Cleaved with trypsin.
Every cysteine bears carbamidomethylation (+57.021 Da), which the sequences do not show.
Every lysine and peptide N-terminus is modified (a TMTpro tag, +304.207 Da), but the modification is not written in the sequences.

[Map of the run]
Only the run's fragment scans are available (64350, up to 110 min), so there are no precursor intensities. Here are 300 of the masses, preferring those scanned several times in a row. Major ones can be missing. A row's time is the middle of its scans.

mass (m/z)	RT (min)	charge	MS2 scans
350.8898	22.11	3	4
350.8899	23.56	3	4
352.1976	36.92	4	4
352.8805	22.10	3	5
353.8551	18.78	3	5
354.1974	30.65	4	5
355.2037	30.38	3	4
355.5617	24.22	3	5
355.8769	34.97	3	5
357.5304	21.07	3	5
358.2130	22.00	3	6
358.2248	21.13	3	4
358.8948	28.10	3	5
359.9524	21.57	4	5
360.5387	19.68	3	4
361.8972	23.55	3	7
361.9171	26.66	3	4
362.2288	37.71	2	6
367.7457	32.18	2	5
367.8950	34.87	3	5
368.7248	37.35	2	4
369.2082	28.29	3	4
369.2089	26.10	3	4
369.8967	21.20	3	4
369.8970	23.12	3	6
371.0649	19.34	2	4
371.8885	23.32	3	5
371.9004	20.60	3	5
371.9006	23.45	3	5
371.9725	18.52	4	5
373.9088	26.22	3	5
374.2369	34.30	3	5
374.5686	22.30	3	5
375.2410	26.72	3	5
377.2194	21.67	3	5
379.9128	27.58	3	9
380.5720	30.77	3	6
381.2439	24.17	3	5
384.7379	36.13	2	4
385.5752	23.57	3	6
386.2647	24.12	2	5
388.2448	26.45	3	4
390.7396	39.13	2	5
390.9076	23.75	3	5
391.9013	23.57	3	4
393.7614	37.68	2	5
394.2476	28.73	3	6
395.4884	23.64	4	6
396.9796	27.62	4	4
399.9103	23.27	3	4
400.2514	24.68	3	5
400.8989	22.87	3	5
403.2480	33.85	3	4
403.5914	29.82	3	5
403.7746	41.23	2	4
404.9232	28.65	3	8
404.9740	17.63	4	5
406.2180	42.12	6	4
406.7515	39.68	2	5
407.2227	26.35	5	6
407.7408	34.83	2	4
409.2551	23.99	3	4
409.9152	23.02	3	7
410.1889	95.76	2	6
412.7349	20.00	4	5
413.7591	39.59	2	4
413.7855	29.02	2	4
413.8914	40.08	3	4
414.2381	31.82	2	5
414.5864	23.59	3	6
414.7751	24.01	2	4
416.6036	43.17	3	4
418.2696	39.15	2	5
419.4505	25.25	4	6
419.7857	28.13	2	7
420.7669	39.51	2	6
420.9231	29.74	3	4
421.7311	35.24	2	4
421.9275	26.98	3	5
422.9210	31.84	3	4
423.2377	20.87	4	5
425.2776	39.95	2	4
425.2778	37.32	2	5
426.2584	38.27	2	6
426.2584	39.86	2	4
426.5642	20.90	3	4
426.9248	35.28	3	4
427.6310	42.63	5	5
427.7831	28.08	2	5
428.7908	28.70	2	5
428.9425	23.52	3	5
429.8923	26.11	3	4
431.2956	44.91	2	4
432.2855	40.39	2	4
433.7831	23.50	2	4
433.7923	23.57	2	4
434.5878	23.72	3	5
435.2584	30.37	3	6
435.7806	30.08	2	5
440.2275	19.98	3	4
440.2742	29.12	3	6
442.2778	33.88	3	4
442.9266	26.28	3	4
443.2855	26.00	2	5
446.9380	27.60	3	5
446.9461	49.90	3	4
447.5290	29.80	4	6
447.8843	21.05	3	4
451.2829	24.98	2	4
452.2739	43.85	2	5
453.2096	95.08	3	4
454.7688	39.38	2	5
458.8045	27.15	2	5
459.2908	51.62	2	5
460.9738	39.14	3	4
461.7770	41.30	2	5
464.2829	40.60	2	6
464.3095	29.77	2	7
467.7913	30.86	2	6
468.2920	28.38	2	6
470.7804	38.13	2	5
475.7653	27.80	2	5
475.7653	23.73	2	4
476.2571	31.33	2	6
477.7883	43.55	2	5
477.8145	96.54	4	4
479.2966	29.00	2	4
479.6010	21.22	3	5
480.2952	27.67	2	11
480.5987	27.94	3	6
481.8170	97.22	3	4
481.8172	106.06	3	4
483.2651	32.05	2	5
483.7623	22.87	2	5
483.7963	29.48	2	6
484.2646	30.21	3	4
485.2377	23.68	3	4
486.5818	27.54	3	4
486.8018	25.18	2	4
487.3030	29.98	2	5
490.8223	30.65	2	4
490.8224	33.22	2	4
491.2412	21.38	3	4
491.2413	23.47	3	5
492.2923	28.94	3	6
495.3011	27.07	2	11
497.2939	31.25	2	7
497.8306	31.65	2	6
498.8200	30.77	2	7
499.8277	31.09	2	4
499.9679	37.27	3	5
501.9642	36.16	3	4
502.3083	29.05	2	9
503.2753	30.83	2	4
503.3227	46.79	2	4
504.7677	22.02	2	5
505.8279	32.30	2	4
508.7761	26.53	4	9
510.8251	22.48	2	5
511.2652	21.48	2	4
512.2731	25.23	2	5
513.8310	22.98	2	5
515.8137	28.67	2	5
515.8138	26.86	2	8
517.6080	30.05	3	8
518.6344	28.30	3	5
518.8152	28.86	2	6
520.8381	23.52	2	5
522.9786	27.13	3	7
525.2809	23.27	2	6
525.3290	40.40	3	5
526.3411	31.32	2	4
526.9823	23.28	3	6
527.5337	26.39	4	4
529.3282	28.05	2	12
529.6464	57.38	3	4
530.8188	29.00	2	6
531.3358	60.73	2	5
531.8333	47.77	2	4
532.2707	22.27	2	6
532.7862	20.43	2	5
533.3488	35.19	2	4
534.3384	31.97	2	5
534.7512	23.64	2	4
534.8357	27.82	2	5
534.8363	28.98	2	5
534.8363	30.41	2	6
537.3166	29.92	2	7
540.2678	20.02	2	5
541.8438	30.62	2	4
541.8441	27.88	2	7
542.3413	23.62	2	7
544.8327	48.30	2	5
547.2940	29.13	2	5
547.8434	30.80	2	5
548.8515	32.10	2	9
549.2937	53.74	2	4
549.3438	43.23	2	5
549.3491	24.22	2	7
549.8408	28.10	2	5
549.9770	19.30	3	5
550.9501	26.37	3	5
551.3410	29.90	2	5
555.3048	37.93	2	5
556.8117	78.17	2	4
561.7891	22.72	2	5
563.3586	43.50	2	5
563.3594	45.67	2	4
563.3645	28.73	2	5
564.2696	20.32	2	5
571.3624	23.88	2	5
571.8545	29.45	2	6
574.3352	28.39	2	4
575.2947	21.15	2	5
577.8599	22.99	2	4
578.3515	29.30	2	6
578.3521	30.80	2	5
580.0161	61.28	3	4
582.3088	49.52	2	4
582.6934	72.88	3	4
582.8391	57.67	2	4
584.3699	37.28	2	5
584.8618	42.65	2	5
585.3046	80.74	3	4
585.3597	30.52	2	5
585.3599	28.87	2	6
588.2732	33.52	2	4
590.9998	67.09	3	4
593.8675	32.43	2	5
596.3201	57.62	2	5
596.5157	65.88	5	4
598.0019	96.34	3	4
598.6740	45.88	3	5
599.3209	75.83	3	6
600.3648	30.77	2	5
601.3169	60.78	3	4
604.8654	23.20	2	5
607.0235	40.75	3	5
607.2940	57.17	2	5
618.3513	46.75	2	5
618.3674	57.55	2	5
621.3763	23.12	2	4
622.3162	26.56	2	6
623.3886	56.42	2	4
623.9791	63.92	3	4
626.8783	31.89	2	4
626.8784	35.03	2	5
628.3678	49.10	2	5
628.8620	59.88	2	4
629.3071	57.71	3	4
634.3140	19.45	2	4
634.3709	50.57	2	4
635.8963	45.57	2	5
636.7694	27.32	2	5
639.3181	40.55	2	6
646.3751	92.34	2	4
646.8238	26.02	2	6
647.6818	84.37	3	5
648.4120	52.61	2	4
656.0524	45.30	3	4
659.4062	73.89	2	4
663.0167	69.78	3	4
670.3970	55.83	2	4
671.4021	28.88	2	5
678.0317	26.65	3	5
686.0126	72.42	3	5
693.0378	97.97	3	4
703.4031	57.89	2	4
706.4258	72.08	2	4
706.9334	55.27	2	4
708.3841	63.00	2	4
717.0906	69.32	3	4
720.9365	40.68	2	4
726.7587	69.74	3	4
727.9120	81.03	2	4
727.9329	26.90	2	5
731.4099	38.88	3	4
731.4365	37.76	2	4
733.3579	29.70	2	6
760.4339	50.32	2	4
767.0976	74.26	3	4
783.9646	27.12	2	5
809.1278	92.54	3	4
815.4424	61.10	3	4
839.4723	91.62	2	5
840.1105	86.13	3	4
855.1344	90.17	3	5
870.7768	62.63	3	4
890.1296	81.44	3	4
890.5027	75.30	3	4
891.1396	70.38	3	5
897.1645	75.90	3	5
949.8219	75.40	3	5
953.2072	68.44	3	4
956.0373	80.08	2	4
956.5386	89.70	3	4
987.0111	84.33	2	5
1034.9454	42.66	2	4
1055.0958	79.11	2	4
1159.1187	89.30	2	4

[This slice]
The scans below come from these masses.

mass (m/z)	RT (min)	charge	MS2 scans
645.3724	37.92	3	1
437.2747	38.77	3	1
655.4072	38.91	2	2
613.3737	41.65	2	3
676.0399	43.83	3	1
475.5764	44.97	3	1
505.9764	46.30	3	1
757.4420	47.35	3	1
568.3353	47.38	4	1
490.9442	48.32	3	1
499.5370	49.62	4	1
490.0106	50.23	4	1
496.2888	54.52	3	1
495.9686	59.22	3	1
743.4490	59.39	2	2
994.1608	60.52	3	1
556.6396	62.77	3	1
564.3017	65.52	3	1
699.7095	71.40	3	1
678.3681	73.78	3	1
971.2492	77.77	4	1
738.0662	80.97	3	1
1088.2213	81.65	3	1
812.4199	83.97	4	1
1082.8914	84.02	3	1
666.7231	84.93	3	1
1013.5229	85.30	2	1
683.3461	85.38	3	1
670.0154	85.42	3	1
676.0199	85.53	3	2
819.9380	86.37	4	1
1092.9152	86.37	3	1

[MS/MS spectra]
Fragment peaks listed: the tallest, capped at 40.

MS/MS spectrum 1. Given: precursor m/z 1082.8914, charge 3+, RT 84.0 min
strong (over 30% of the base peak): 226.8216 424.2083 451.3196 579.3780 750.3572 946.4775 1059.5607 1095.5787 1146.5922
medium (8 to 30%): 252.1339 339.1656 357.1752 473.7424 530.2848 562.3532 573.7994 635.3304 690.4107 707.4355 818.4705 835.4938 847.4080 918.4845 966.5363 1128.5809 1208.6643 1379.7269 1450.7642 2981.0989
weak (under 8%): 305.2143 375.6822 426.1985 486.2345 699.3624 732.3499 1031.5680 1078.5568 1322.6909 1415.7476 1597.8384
Marked peaks: 305.21 is tag ion, 339.17 is int NIE-H2O, 357.18 is int NIE, 426.20 is int NDPV, 451.32 is y1, 562.35 is y2-NH3, 579.38 is y2, 635.33 is b3, 690.41 is y3-NH3, 707.44 is y3, 732.35 is b4-H2O, 750.36 is b4, 818.47 is y4-NH3, 835.49 is y4, 847.41 is b5, 918.48 is a6, 946.48 is b6, 966.54 is y5, 1031.57 is a7, 1059.56 is b7, 1078.56 is y6-NH3, 1095.58 is y6, 1128.58 is b8-H2O, 1146.59 is b8, 1208.66 is y7, 1322.69 is y8, 1379.73 is y9, 1450.76 is y10, 1597.84 is y11
Rank 1: SENDPVLSPTASFFAGNIEMQQQK [99%]

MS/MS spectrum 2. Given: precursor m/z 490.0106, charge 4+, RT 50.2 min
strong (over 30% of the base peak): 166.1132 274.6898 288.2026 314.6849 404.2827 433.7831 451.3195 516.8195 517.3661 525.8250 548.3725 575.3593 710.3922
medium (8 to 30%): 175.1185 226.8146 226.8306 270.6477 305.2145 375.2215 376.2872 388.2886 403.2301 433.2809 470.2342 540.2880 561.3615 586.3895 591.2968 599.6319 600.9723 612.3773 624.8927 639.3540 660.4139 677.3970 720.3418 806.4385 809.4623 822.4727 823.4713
Marked peaks: 166.11 is y2^2+, 175.12 is y1, 305.21 is tag ion, 470.23 is y8^2+, 591.30 is y10^2+, 720.34 is y6-NH3
Rank 1: REWLETTGAYDRR [90%]
Probably co-isolated: KEPSVVAVHDLR/4 at m/z 490.30, with 288.20 is y2, 403.23 is y3, 540.29 is y4, 639.35 is y5, 710.39 is y6, 809.46 is y7

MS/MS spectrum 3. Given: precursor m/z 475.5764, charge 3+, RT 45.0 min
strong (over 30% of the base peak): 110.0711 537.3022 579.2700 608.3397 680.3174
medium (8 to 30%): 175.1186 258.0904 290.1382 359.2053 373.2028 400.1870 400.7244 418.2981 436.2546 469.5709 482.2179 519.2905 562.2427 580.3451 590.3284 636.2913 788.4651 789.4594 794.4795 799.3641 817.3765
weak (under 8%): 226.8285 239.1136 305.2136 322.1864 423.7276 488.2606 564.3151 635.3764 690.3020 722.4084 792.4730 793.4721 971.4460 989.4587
Marked peaks: 110.07 is imm H, 175.12 is y1, 239.11 is int HT, 258.09 is int PC, 290.14 is y4^2+, 305.21 is tag ion, 322.19 is y2, 373.20 is b4^2+, 400.19 is y6-H2O^2+, 423.73 is b5^2+, 436.25 is b1, 469.57 is precursor-H2O^3+, 482.22 is y3, 519.29 is b2-H2O, 537.30 is b2, 562.24 is y4-NH3, 579.27 is y4, 580.35 is a3, 590.33 is b3-H2O, 608.34 is b3, 680.32 is y5, 799.36 is y6-H2O, 817.38 is y6, 971.45 is y8-H2O, 989.46 is y8
Rank 1: MTAHTPCFR [99%]

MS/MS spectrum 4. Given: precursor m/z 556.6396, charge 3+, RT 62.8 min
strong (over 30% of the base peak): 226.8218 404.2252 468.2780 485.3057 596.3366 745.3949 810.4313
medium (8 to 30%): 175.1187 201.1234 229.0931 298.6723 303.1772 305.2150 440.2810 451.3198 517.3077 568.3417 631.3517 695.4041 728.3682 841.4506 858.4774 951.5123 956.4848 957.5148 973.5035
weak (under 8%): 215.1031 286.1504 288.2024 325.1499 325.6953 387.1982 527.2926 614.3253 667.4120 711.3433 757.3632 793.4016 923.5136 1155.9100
Marked peaks: 175.12 is y1, 215.10 is int VD, 229.09 is int NN, 286.15 is y2-NH3, 303.18 is y2, 305.22 is tag ion, 387.20 is y3-NH3, 404.23 is y3, 440.28 is a1, 468.28 is b1, 517.31 is y4, 568.34 is a2, 596.34 is b2, 614.33 is y5-NH3, 631.35 is y5, 667.41 is a3, 695.40 is b3, 728.37 is y6-NH3, 745.39 is y6, 793.40 is b4-NH3, 810.43 is b4, 841.45 is y7-NH3, 858.48 is y7, 923.51 is b5, 956.48 is y8-NH3, 973.50 is y8
Rank 1: YQVDINNLTQR [99%]

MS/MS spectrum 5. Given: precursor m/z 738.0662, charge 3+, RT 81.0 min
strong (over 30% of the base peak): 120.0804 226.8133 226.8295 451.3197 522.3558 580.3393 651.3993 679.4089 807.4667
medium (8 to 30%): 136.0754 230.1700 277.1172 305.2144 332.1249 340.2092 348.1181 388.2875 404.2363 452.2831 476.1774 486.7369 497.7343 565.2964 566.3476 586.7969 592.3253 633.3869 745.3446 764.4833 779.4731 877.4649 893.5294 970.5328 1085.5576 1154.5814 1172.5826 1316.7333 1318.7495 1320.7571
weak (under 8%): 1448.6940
Marked peaks: 120.08 is imm F, 136.08 is imm Y, 277.12 is int FE, 305.21 is tag ion, 451.32 is y1, 452.28 is b1, 522.36 is y2, 580.34 is b2, 633.39 is y3-H2O, 651.40 is y3, 679.41 is b3, 764.48 is y4, 779.47 is a4, 807.47 is b4, 893.53 is y5, 970.53 is b5, 1085.56 is b6, 1154.58 is b7-H2O, 1172.58 is b7, 1448.69 is b9
Rank 1: FQVQYDSFELEAK [99%]

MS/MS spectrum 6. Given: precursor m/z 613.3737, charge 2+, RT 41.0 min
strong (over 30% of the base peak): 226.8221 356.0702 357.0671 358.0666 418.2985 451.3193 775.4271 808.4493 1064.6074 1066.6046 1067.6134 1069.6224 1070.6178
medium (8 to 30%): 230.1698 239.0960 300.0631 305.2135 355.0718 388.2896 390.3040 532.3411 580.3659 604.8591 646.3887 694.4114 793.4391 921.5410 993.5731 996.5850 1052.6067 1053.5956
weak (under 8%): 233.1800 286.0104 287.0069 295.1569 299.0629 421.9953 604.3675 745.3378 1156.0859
Marked peaks: none
Rank 1: not identified

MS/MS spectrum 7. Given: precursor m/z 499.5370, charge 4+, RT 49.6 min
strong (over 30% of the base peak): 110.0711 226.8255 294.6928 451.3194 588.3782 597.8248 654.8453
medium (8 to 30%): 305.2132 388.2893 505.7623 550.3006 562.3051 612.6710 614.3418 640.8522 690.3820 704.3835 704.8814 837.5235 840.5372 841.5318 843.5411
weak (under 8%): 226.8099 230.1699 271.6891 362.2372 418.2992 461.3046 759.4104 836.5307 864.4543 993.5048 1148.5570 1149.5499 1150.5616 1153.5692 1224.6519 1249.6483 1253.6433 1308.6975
Marked peaks: 110.07 is imm H, 294.69 is y2^2+, 305.21 is tag ion, 362.24 is b1, 451.32 is y1, 505.76 is b6^2+, 562.31 is b7^2+, 588.38 is y2, 597.82 is b8^2+, 654.85 is b9^2+, 704.38 is b10^2+, 704.88 is b10^2+ isotope, 864.45 is b5-NH3, 993.50 is b6-NH3, 1308.70 is b9
Rank 1: GFSREEIANVHK [99%]

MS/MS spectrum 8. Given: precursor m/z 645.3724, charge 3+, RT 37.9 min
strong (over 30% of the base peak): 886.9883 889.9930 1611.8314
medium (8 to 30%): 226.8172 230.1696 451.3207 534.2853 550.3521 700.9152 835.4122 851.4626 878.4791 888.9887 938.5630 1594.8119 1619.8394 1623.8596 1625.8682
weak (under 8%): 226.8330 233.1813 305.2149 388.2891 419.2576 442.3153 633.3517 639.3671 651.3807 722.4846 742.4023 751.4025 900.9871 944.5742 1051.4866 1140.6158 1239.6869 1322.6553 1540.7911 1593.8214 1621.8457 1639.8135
Marked peaks: 305.21 is tag ion, 419.26 is b1, 442.32 is y2^2+, 451.32 is y1, 534.29 is b2, 550.35 is y4^2+, 633.35 is b3, 639.37 is precursor-H2O^3+, 651.38 is y6^2+, 700.92 is y7^2+, 742.40 is b8^2+, 835.41 is b5, 1051.49 is b7
Rank 1: NDVSDSEKK [99%]

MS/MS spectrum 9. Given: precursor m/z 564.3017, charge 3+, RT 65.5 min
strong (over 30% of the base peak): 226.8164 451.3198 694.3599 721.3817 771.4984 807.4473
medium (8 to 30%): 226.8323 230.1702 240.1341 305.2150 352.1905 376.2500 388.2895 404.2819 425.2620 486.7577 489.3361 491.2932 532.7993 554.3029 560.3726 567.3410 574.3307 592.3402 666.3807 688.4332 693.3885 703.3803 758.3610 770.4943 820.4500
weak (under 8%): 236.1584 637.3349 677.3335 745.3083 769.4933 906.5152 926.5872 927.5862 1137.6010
Marked peaks: 305.22 is tag ion, 425.26 is y3, 491.29 is b1, 554.30 is y4, 574.33 is b2-H2O, 592.34 is b2, 693.39 is a3, 694.36 is y6-CH4SO, 721.38 is b3, 758.36 is y6, 807.45 is y7-CH4SO, 820.45 is b4, 906.52 is y8-CH4SO, 1137.60 is b7
Rank 1: WTEVIGM(ox)EHIR [99%]

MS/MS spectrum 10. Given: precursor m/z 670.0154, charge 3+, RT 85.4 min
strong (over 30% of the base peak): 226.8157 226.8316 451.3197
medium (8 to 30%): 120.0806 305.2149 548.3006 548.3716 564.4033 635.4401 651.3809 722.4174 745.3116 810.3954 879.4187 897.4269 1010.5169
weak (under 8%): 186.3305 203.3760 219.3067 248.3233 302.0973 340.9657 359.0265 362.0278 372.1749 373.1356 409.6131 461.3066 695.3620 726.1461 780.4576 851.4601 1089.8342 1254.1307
Marked peaks: 120.08 is imm F, 305.21 is tag ion, 451.32 is y1, 548.30 is b3, 651.38 is y3, 695.36 is b4, 722.42 is y4, 810.40 is b5, 851.46 is y5, 879.42 is b6-H2O, 897.43 is b6, 1010.52 is b7
Rank 1: AGDFDSLFEAS(-h2o)MK [85%]

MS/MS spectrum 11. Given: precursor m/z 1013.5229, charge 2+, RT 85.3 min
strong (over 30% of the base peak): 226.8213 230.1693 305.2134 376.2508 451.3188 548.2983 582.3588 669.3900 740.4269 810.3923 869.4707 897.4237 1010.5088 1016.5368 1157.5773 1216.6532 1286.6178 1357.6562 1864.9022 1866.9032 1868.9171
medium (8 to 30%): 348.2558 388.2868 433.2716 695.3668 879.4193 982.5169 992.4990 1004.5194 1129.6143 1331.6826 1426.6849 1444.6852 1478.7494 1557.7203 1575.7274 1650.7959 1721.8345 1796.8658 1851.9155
Compared with scan 10, this peptide measures about 18.01 Da heavier. The peaks in common include scan 10's b3, b4, b5, b6, b7 and y1. Moved by the same mass: that scan's y3 to 669.39, y4 to 740.43, y5 to 869.47.
Marked peaks: 305.21 is tag ion, 348.26 is a1, 376.25 is b1, 433.27 is b2, 451.32 is y1, 548.30 is b3, 582.36 is y2, 669.39 is y3, 695.37 is b4, 740.43 is y4, 810.39 is b5, 869.47 is y5, 879.42 is b6-H2O, 897.42 is b6, 982.52 is a7, 992.50 is b7-H2O, 1004.52 is precursor-H2O^2+, 1010.51 is b7, 1016.54 is y6, 1129.61 is y7, 1157.58 is b8, 1216.65 is y8, 1286.62 is b9, 1331.68 is y9, 1357.66 is b10, 1426.68 is b11-H2O, 1444.69 is b11, 1478.75 is y10, 1557.72 is b12-H2O, 1575.73 is b12, 1650.80 is y12
Rank 1: AGDFDSLFEASMK [99%]

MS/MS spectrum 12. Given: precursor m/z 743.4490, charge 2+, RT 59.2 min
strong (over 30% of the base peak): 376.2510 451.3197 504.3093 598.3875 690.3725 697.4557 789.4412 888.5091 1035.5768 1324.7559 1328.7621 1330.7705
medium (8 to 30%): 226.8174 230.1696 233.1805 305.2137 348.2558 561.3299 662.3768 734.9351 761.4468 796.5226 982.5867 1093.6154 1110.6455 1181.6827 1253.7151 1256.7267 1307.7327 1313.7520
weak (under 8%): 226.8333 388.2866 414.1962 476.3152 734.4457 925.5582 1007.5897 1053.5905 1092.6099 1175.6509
Marked peaks: 305.21 is tag ion, 348.26 is a1, 376.25 is b1, 414.20 is int QGEV, 451.32 is y1, 476.32 is a2, 504.31 is b2, 561.33 is b3, 598.39 is y2, 662.38 is a4, 690.37 is b4, 697.46 is y3, 734.45 is precursor-H2O^2+, 734.94 is precursor-NH3^2+, 761.45 is a5, 789.44 is b5, 796.52 is y4, 888.51 is b6, 925.56 is y5, 982.59 is y6, 1035.58 is b7, 1093.62 is y7-NH3, 1110.65 is y7
Rank 1: AQGEVVFK [99%]

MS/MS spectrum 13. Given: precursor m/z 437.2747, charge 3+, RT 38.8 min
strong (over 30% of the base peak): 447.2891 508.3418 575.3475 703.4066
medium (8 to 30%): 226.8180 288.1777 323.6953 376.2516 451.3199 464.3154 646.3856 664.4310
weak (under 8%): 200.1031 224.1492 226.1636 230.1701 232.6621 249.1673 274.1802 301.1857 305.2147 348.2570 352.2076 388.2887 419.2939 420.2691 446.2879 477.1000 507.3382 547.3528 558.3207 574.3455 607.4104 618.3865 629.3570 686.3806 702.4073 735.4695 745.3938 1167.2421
Marked peaks: 200.10 is int AQ, 226.16 is y1^2+, 305.21 is tag ion, 348.26 is a1, 376.25 is b1, 419.29 is a2, 447.29 is b2, 451.32 is y1, 508.34 is y2, 547.35 is a3, 558.32 is b3-NH3, 575.35 is b3, 607.41 is y3, 618.39 is a4, 629.36 is b4-NH3, 646.39 is b4, 664.43 is y4, 686.38 is b5-NH3, 703.41 is b5, 735.47 is y5
Rank 1: AAQAGVGK [99%]

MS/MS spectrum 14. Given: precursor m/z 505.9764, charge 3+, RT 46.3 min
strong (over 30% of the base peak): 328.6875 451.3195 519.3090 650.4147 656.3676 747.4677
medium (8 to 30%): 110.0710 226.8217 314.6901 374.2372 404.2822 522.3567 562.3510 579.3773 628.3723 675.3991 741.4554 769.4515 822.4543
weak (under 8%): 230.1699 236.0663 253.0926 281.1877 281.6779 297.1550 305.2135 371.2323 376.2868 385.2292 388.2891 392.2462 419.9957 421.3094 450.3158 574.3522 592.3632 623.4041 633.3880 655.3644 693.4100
Marked peaks: 110.07 is imm H, 253.09 is int DH, 281.68 is y2-NH3^2+, 297.16 is int PAQ, 305.21 is tag ion, 328.69 is b3^2+, 374.24 is y4^2+, 376.29 is a1, 385.23 is b4^2+, 404.28 is b1, 451.32 is y1, 519.31 is b2, 562.35 is y2-NH3, 579.38 is y2, 628.37 is a3, 633.39 is y3-NH3, 650.41 is y3, 656.37 is b3, 741.46 is a4, 747.47 is y4, 769.45 is b4
Rank 1: VDHLPAQK [99%]

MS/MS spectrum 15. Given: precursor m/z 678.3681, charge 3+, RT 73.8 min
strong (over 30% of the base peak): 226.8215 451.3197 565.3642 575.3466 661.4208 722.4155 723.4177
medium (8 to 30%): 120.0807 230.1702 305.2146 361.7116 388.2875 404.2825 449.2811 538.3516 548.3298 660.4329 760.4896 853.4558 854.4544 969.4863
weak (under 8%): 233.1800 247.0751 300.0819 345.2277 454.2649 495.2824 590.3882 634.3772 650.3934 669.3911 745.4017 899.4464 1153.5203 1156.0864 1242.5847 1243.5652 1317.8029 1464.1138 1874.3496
Marked peaks: 305.21 is tag ion, 451.32 is y1, 538.35 is y2, 661.42 is b4, 669.39 is y3, 760.49 is b5, 899.45 is y5
Rank 1: TAALVM(ox)NIDDMSK [99%]

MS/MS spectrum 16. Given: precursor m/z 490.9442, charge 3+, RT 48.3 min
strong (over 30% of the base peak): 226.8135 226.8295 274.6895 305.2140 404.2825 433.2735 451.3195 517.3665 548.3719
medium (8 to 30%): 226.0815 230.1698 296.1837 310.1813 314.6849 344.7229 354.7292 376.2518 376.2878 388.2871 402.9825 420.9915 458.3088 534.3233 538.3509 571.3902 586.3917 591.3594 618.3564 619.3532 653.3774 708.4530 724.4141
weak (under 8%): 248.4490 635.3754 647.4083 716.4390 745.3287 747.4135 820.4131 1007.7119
Marked peaks: 305.21 is tag ion, 376.25 is b1, 433.27 is b2, 451.32 is y1, 538.35 is y2, 591.36 is a3, 619.35 is b3, 635.38 is y3-H2O, 653.38 is y3, 724.41 is y4, 747.41 is b4
Rank 1: AGWQADSK [99%]

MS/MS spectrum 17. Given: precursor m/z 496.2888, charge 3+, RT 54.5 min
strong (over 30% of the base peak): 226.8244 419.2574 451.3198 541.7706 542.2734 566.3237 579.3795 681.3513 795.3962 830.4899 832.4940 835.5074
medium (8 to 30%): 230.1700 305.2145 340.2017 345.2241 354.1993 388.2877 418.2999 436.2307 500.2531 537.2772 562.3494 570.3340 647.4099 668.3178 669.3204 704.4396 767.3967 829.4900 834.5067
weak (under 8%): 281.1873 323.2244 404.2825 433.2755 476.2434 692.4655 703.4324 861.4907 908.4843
Marked peaks: 305.21 is tag ion, 419.26 is b1, 451.32 is y1, 562.35 is y2-NH3, 566.32 is b2, 579.38 is y2, 681.35 is b3, 692.47 is y3, 767.40 is a4, 795.40 is b4, 908.48 is b5
Rank 1: NFDNIQK [99%]

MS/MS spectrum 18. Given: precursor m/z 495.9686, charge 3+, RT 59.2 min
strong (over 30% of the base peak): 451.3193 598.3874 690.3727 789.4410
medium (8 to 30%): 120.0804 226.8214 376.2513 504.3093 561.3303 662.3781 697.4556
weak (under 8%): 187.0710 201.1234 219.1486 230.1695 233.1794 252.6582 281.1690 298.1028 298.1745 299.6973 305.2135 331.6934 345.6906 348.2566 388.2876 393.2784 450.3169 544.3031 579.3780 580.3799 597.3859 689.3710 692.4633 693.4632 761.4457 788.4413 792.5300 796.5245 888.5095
Same neutral mass as scan 12, at another charge and at about the same time. The peaks in common include scan 12's b3, b4, b5, b6, y1, y2, y3 and y4.
Marked peaks: 120.08 is imm F, 187.07 is int GE, 299.70 is y2^2+, 305.21 is tag ion, 348.26 is a1, 376.25 is b1, 451.32 is y1, 504.31 is b2, 544.30 is b3-NH3, 561.33 is b3, 580.38 is y2-H2O, 598.39 is y2, 662.38 is a4, 690.37 is b4, 697.46 is y3, 761.45 is a5, 789.44 is b5, 796.52 is y4, 888.51 is b6
Rank 1: AQGEVVFK [99%]

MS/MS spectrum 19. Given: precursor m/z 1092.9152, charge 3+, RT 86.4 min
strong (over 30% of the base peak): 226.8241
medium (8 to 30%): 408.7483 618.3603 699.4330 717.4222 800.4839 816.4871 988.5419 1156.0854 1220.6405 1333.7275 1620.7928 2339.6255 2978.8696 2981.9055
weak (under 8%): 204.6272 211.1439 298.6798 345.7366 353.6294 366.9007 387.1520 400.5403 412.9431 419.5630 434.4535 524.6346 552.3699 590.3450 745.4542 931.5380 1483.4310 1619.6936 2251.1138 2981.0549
Marked peaks: 552.37 is y2, 618.36 is b3, 699.43 is y3, 717.42 is b4, 800.48 is y4, 816.49 is b5, 931.54 is y5, 988.54 is y6, 1220.64 is b9, 1333.73 is b10, 1620.79 is y11
Rank 1: QGQVVSTTDLPLLPDQYEGMTFTK [90%]

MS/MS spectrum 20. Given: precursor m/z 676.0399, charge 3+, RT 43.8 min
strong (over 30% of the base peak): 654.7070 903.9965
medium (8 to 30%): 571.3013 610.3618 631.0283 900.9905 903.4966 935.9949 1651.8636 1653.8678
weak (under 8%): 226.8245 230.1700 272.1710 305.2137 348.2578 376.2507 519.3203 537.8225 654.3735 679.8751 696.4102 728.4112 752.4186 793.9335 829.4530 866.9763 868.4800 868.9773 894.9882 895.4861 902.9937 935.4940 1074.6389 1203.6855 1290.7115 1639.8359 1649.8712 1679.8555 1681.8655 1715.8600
Marked peaks: 272.17 is y2, 305.21 is tag ion, 348.26 is a1, 376.25 is b1, 537.82 is y7^2+, 571.30 is y5, 654.71 is precursor-CH4SO^3+, 728.41 is b8^2+, 752.42 is y11^2+, 1074.64 is y7, 1203.69 is y8, 1290.71 is y9
Rank 1: AM(ox)NVSEAKPMAPR [90%]

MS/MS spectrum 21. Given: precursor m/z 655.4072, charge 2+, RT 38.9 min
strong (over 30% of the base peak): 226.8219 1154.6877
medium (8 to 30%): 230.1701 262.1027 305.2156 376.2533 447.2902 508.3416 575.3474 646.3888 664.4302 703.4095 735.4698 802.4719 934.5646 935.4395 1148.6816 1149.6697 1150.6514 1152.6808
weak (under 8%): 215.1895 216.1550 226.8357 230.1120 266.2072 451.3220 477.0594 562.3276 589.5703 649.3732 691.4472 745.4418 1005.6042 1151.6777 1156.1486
Same neutral mass as scan 13, at another charge and at about the same time. Shared peaks include that scan's b2, b3, b4, b5, y1, y2, y4 and y5.
Marked peaks: 305.22 is tag ion, 376.25 is b1, 447.29 is b2, 451.32 is y1, 508.34 is y2, 575.35 is b3, 646.39 is b4, 664.43 is y4, 703.41 is b5, 735.47 is y5, 802.47 is b6, 934.56 is y7
Rank 1: AAQAGVGK [99%]

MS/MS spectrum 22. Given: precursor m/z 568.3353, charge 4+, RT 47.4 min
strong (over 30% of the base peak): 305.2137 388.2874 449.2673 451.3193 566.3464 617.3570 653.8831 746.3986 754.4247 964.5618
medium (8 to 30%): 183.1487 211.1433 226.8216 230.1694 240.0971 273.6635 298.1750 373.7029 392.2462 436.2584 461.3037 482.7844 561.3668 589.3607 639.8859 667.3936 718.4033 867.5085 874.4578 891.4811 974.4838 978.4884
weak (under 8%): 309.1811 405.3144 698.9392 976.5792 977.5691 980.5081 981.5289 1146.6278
Marked peaks: 183.15 is int PL-CO, 211.14 is int PL, 298.18 is int PLS, 305.21 is tag ion, 392.25 is b1, 449.27 is b2, 451.32 is y1, 482.78 is y6^2+, 561.37 is int QK, 566.35 is y2, 589.36 is a4, 617.36 is b4, 653.88 is b7^2+, 667.39 is y3, 698.94 is y7^2+, 718.40 is a5, 746.40 is b5, 754.42 is y4, 867.51 is y5, 874.46 is b6, 964.56 is y6
Rank 1: SGPAEQKPLSTDK [99%]

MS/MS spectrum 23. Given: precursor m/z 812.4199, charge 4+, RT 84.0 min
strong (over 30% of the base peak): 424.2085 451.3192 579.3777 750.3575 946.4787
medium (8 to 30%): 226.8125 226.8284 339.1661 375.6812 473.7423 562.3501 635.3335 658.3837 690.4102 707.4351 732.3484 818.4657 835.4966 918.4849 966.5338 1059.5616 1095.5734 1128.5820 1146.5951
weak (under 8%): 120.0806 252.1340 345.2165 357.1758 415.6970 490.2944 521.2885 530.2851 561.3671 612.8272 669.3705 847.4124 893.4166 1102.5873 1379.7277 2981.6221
Same neutral mass as scan 1, at another charge and at about the same time. Recurring here: that scan's b8, y1, y2, y3, y4, y5, y6 and y9.
Marked peaks: 120.08 is imm F, 339.17 is int NIE-H2O, 357.18 is int NIE, 451.32 is y1, 521.29 is b2, 561.37 is y2-H2O, 562.35 is y2-NH3, 579.38 is y2, 635.33 is b3, 690.41 is y3-NH3, 707.44 is y3, 732.35 is b4-H2O, 750.36 is b4, 818.47 is y4-NH3, 835.50 is y4, 847.41 is b5, 918.48 is a6, 946.48 is b6, 966.53 is y5, 1059.56 is b7, 1095.57 is y6, 1128.58 is b8-H2O, 1146.60 is b8, 1379.73 is y9
Rank 1: SENDPVLSPTASFFAGNIEMQQQK [99%]

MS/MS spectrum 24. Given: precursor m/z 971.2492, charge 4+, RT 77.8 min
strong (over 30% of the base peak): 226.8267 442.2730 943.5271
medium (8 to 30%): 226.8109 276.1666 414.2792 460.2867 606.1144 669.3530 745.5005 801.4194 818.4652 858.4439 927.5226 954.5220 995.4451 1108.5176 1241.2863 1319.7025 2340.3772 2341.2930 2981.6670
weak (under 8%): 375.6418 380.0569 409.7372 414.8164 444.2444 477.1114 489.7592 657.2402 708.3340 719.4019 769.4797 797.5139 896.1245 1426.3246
Marked peaks: 276.17 is y2, 708.33 is y6, 719.40 is b5, 818.47 is b6, 896.12 is y21^3+, 995.45 is y9, 1108.52 is y10
Rank 1: SGAQAVCFAPDKQQVDVINHLTGEAMTETR [60%]

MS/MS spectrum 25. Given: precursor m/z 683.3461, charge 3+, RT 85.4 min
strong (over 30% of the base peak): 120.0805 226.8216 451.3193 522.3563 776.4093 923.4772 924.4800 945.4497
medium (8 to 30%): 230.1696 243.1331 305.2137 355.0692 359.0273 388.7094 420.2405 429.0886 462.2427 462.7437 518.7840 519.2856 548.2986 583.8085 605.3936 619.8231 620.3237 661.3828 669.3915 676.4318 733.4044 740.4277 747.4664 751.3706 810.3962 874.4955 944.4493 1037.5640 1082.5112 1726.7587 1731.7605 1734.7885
Marked peaks: 120.08 is imm F, 305.21 is tag ion, 451.32 is y1, 548.30 is b3, 619.82 is y8^2+, 620.32 is y8^2+ isotope, 669.39 is y3, 740.43 is y4, 810.40 is b5
Rank 1: AGDFDSLFEASMK and a sodium ion in place of a proton (+21.982 Da), position not fixed by the fragments [30%]; AGDFDLSFEASMK + a sodium ion in place of a proton (+21.982 Da) (site open) [10%]

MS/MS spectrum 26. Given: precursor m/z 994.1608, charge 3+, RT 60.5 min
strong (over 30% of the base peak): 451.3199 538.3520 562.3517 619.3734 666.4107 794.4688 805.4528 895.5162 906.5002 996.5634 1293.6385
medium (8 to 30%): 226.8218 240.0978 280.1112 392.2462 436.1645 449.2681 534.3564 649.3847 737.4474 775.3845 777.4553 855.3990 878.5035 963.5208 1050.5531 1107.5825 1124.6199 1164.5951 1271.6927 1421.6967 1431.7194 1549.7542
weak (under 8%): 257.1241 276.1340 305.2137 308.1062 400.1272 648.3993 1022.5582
Marked peaks: 257.12 is int QQ, 276.13 is int FQ, 280.11 is int CF-CO, 305.21 is tag ion, 308.11 is int CF, 392.25 is b1, 436.16 is int QCF, 449.27 is b2, 451.32 is y1, 534.36 is a3, 538.35 is y2, 562.35 is b3, 619.37 is b4, 648.40 is y3-H2O, 649.38 is y3-NH3, 666.41 is y3, 737.45 is y4, 777.46 is a5, 794.47 is y5, 805.45 is b5, 878.50 is a6, 895.52 is y6, 906.50 is b6, 963.52 is b7, 996.56 is y7, 1022.56 is a8, 1050.55 is b8, 1107.58 is b9, 1124.62 is y8, 1164.60 is b10, 1271.69 is y9, 1293.64 is b11, 1421.70 is b12, 1431.72 is y10, 1549.75 is b13
Rank 1: SGIGWTGSGGEQQCFQTTGAQSK [99%]

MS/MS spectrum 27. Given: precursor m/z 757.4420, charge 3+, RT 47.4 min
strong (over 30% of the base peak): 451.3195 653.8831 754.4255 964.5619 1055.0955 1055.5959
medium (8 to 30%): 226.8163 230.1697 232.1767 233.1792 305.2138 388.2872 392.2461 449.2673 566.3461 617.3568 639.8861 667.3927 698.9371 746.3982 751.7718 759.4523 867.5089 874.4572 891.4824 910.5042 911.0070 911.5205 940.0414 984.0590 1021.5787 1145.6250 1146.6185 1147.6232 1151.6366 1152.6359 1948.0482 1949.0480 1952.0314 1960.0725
The same neutral mass as scan 22, in a different charge state and at about the same time. Shared peaks include that scan's b7^2+, y1, y2, y3, y4, y5, y6 and y7^2+.
Marked peaks: 305.21 is tag ion, 392.25 is b1, 449.27 is b2, 451.32 is y1, 566.35 is y2, 617.36 is b4, 653.88 is b7^2+, 667.39 is y3, 698.94 is y7^2+, 746.40 is b5, 751.77 is precursor-NH3^3+, 754.43 is y4, 867.51 is y5, 874.46 is b6, 910.50 is b12^2+, 911.01 is b12^2+ isotope, 940.04 is y12^2+, 964.56 is y6
Rank 1: SGPAEQKPLSTDK [99%]

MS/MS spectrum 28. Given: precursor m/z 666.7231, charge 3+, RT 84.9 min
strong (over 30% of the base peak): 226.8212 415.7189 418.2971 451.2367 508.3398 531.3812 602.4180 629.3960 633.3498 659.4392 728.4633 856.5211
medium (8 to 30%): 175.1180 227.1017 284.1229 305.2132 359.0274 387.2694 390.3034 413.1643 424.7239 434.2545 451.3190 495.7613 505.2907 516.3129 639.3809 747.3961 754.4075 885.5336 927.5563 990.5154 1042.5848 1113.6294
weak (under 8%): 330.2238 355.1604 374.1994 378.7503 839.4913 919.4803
Marked peaks: 175.12 is y1, 227.10 is int PE, 284.12 is int GPE, 305.21 is tag ion, 355.16 is int AGPE, 387.27 is y3, 390.30 is a1, 413.16 is int PEAD, 418.30 is b1, 516.31 is y4, 531.38 is b2, 602.42 is b3, 629.40 is y5, 659.44 is b4, 728.46 is y6, 839.49 is y7-NH3, 856.52 is y7, 885.53 is b6, 927.56 is y8, 1042.58 is y9, 1113.63 is y10
Rank 1: LIAGPEADAQVIELVR [99%]
Probably co-isolated: EAQNTAALLTTFNEVDMGK/4 at m/z 666.11, with 451.32 is y1, 505.29 is b2, 508.34 is y2, 633.35 is b3, 639.38 is y3, 747.40 is b4, 754.41 is y4, 919.48 is b6, 990.52 is b7

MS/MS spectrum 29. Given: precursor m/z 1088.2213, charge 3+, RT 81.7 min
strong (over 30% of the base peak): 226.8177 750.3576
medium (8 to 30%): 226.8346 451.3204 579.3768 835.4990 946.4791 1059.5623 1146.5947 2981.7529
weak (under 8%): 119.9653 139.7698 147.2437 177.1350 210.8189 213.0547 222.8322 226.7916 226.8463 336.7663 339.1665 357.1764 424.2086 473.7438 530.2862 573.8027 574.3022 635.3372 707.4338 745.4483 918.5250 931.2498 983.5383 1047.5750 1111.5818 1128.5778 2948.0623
Compared with scan 1, the neutral mass is about 15.99 Da heavier. Recurring here: that scan's b4, b6, b7, b8, y1, y2, y3 and y4. Moved by the same mass: that scan's y6 to 1111.58.
Marked peaks: 339.17 is int NIE-H2O, 357.18 is int NIE, 451.32 is y1, 579.38 is y2, 635.34 is b3, 707.43 is y3, 750.36 is b4, 835.50 is y4, 946.48 is b6, 1047.58 is y6-CH4SO, 1059.56 is b7, 1111.58 is y6, 1128.58 is b8-H2O, 1146.59 is b8
Rank 1: SENDPVLSPTASFFAGNIEM(ox)QQQK [90%]

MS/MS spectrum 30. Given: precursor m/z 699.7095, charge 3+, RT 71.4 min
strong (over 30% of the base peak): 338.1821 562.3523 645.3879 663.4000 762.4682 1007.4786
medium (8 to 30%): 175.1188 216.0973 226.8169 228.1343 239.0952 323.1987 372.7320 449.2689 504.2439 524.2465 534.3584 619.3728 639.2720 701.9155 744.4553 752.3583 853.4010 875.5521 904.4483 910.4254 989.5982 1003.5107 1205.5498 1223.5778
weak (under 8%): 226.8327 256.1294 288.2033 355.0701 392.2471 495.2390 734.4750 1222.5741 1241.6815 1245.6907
Marked peaks: 175.12 is y1, 216.10 is int NT, 228.13 is int LN, 256.13 is int TPG, 338.18 is y2, 392.25 is b1, 449.27 is b2, 495.24 is y9-H2O^2+, 504.24 is y9^2+, 524.25 is y4, 534.36 is a3, 562.35 is b3, 639.27 is y5, 645.39 is b4-H2O, 663.40 is b4, 734.48 is a5, 744.46 is b5-H2O, 752.36 is y6, 762.47 is b5, 853.40 is y7, 875.55 is b6, 910.43 is y8, 989.60 is b7, 1007.48 is y9, 1205.55 is y11-NH3, 1222.57 is y11
Rank 1: SGLTVLNTPGTIDADYR [99%]

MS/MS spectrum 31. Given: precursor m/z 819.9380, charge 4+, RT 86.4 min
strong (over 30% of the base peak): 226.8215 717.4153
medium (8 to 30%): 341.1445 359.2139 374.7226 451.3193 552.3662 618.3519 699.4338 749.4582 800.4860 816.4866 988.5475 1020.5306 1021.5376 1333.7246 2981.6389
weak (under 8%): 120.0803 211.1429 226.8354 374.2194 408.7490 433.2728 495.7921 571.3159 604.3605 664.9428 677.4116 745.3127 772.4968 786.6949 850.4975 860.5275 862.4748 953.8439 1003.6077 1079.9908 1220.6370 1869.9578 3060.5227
Same neutral mass as scan 19, at another charge and at about the same time. The peaks in common include scan 19's b4, b5, b9, b10, y2, y3, y4 and y6.
Marked peaks: 120.08 is imm F, 211.14 is int LP, 341.14 is int PDQ, 433.27 is b1, 451.32 is y1, 552.37 is y2, 618.35 is b3, 699.43 is y3, 717.42 is b4, 800.49 is y4, 816.49 is b5, 988.55 is y6, 1020.53 is y15-NH3^2+, 1220.64 is b9, 1333.72 is b10
Rank 1: QGQVVSTTDLPLLPDQYEGMTFTK [90%]

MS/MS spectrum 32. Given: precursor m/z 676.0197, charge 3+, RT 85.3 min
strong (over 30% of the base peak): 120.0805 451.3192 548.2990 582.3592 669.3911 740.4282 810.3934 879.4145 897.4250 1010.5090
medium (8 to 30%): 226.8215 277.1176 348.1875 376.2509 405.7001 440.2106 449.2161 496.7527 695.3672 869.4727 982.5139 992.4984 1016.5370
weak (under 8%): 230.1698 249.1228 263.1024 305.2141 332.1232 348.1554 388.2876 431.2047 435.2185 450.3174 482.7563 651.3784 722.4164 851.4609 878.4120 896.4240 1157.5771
Same neutral mass as scan 11, at another charge and at about the same time. Recurring here: scan 11's b7, b8, y1, y2, y3, y4, y5 and y6.
Marked peaks: 120.08 is imm F, 249.12 is int FE-CO, 263.10 is int DF, 277.12 is int FE, 305.21 is tag ion, 348.16 is int FEA, 376.25 is b1, 451.32 is y1, 548.30 is b3, 582.36 is y2, 651.38 is y3-H2O, 669.39 is y3, 695.37 is b4, 722.42 is y4-H2O, 740.43 is y4, 810.39 is b5, 851.46 is y5-H2O, 869.47 is y5, 879.41 is b6-H2O, 897.43 is b6, 982.51 is a7, 992.50 is b7-H2O, 1010.51 is b7, 1016.54 is y6, 1157.58 is b8
Rank 1: AGDFDSLFEASMK [99%]

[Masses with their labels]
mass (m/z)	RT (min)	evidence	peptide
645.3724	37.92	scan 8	NDVSDSEKK
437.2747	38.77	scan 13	AAQAGVGK
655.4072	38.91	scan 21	AAQAGVGK
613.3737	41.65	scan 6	no label
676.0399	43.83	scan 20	AM(ox)NVSEAKPMAPR
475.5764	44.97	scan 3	MTAHTPCFR
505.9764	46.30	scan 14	VDHLPAQK
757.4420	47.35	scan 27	SGPAEQKPLSTDK
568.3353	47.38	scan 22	SGPAEQKPLSTDK
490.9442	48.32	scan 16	AGWQADSK
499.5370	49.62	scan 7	GFSREEIANVHK
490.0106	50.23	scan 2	REWLETTGAYDRR
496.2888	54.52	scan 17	NFDNIQK
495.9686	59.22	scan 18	AQGEVVFK
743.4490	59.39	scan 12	AQGEVVFK
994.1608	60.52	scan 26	SGIGWTGSGGEQQCFQTTGAQSK
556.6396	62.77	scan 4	YQVDINNLTQR
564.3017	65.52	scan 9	WTEVIGM(ox)EHIR
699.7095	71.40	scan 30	SGLTVLNTPGTIDADYR
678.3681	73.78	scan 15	TAALVM(ox)NIDDMSK
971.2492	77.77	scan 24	SGAQAVCFAPDKQQVDVINHLTGEAMTETR (uncertain)
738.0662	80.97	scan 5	FQVQYDSFELEAK
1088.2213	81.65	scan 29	SENDPVLSPTASFFAGNIEM(ox)QQQK
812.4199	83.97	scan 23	SENDPVLSPTASFFAGNIEMQQQK
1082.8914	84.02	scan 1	SENDPVLSPTASFFAGNIEMQQQK
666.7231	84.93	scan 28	LIAGPEADAQVIELVR
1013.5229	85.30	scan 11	AGDFDSLFEASMK
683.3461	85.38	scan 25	AGDFDSLFEASMK with a sodium ion in place of a proton (+21.982 Da) (unlocalised) (only a guess)
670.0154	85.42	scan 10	AGDFDSLFEAS(-h2o)MK
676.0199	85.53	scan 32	AGDFDSLFEASMK
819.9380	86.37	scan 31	QGQVVSTTDLPLLPDQYEGMTFTK
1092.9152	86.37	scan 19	QGQVVSTTDLPLLPDQYEGMTFTK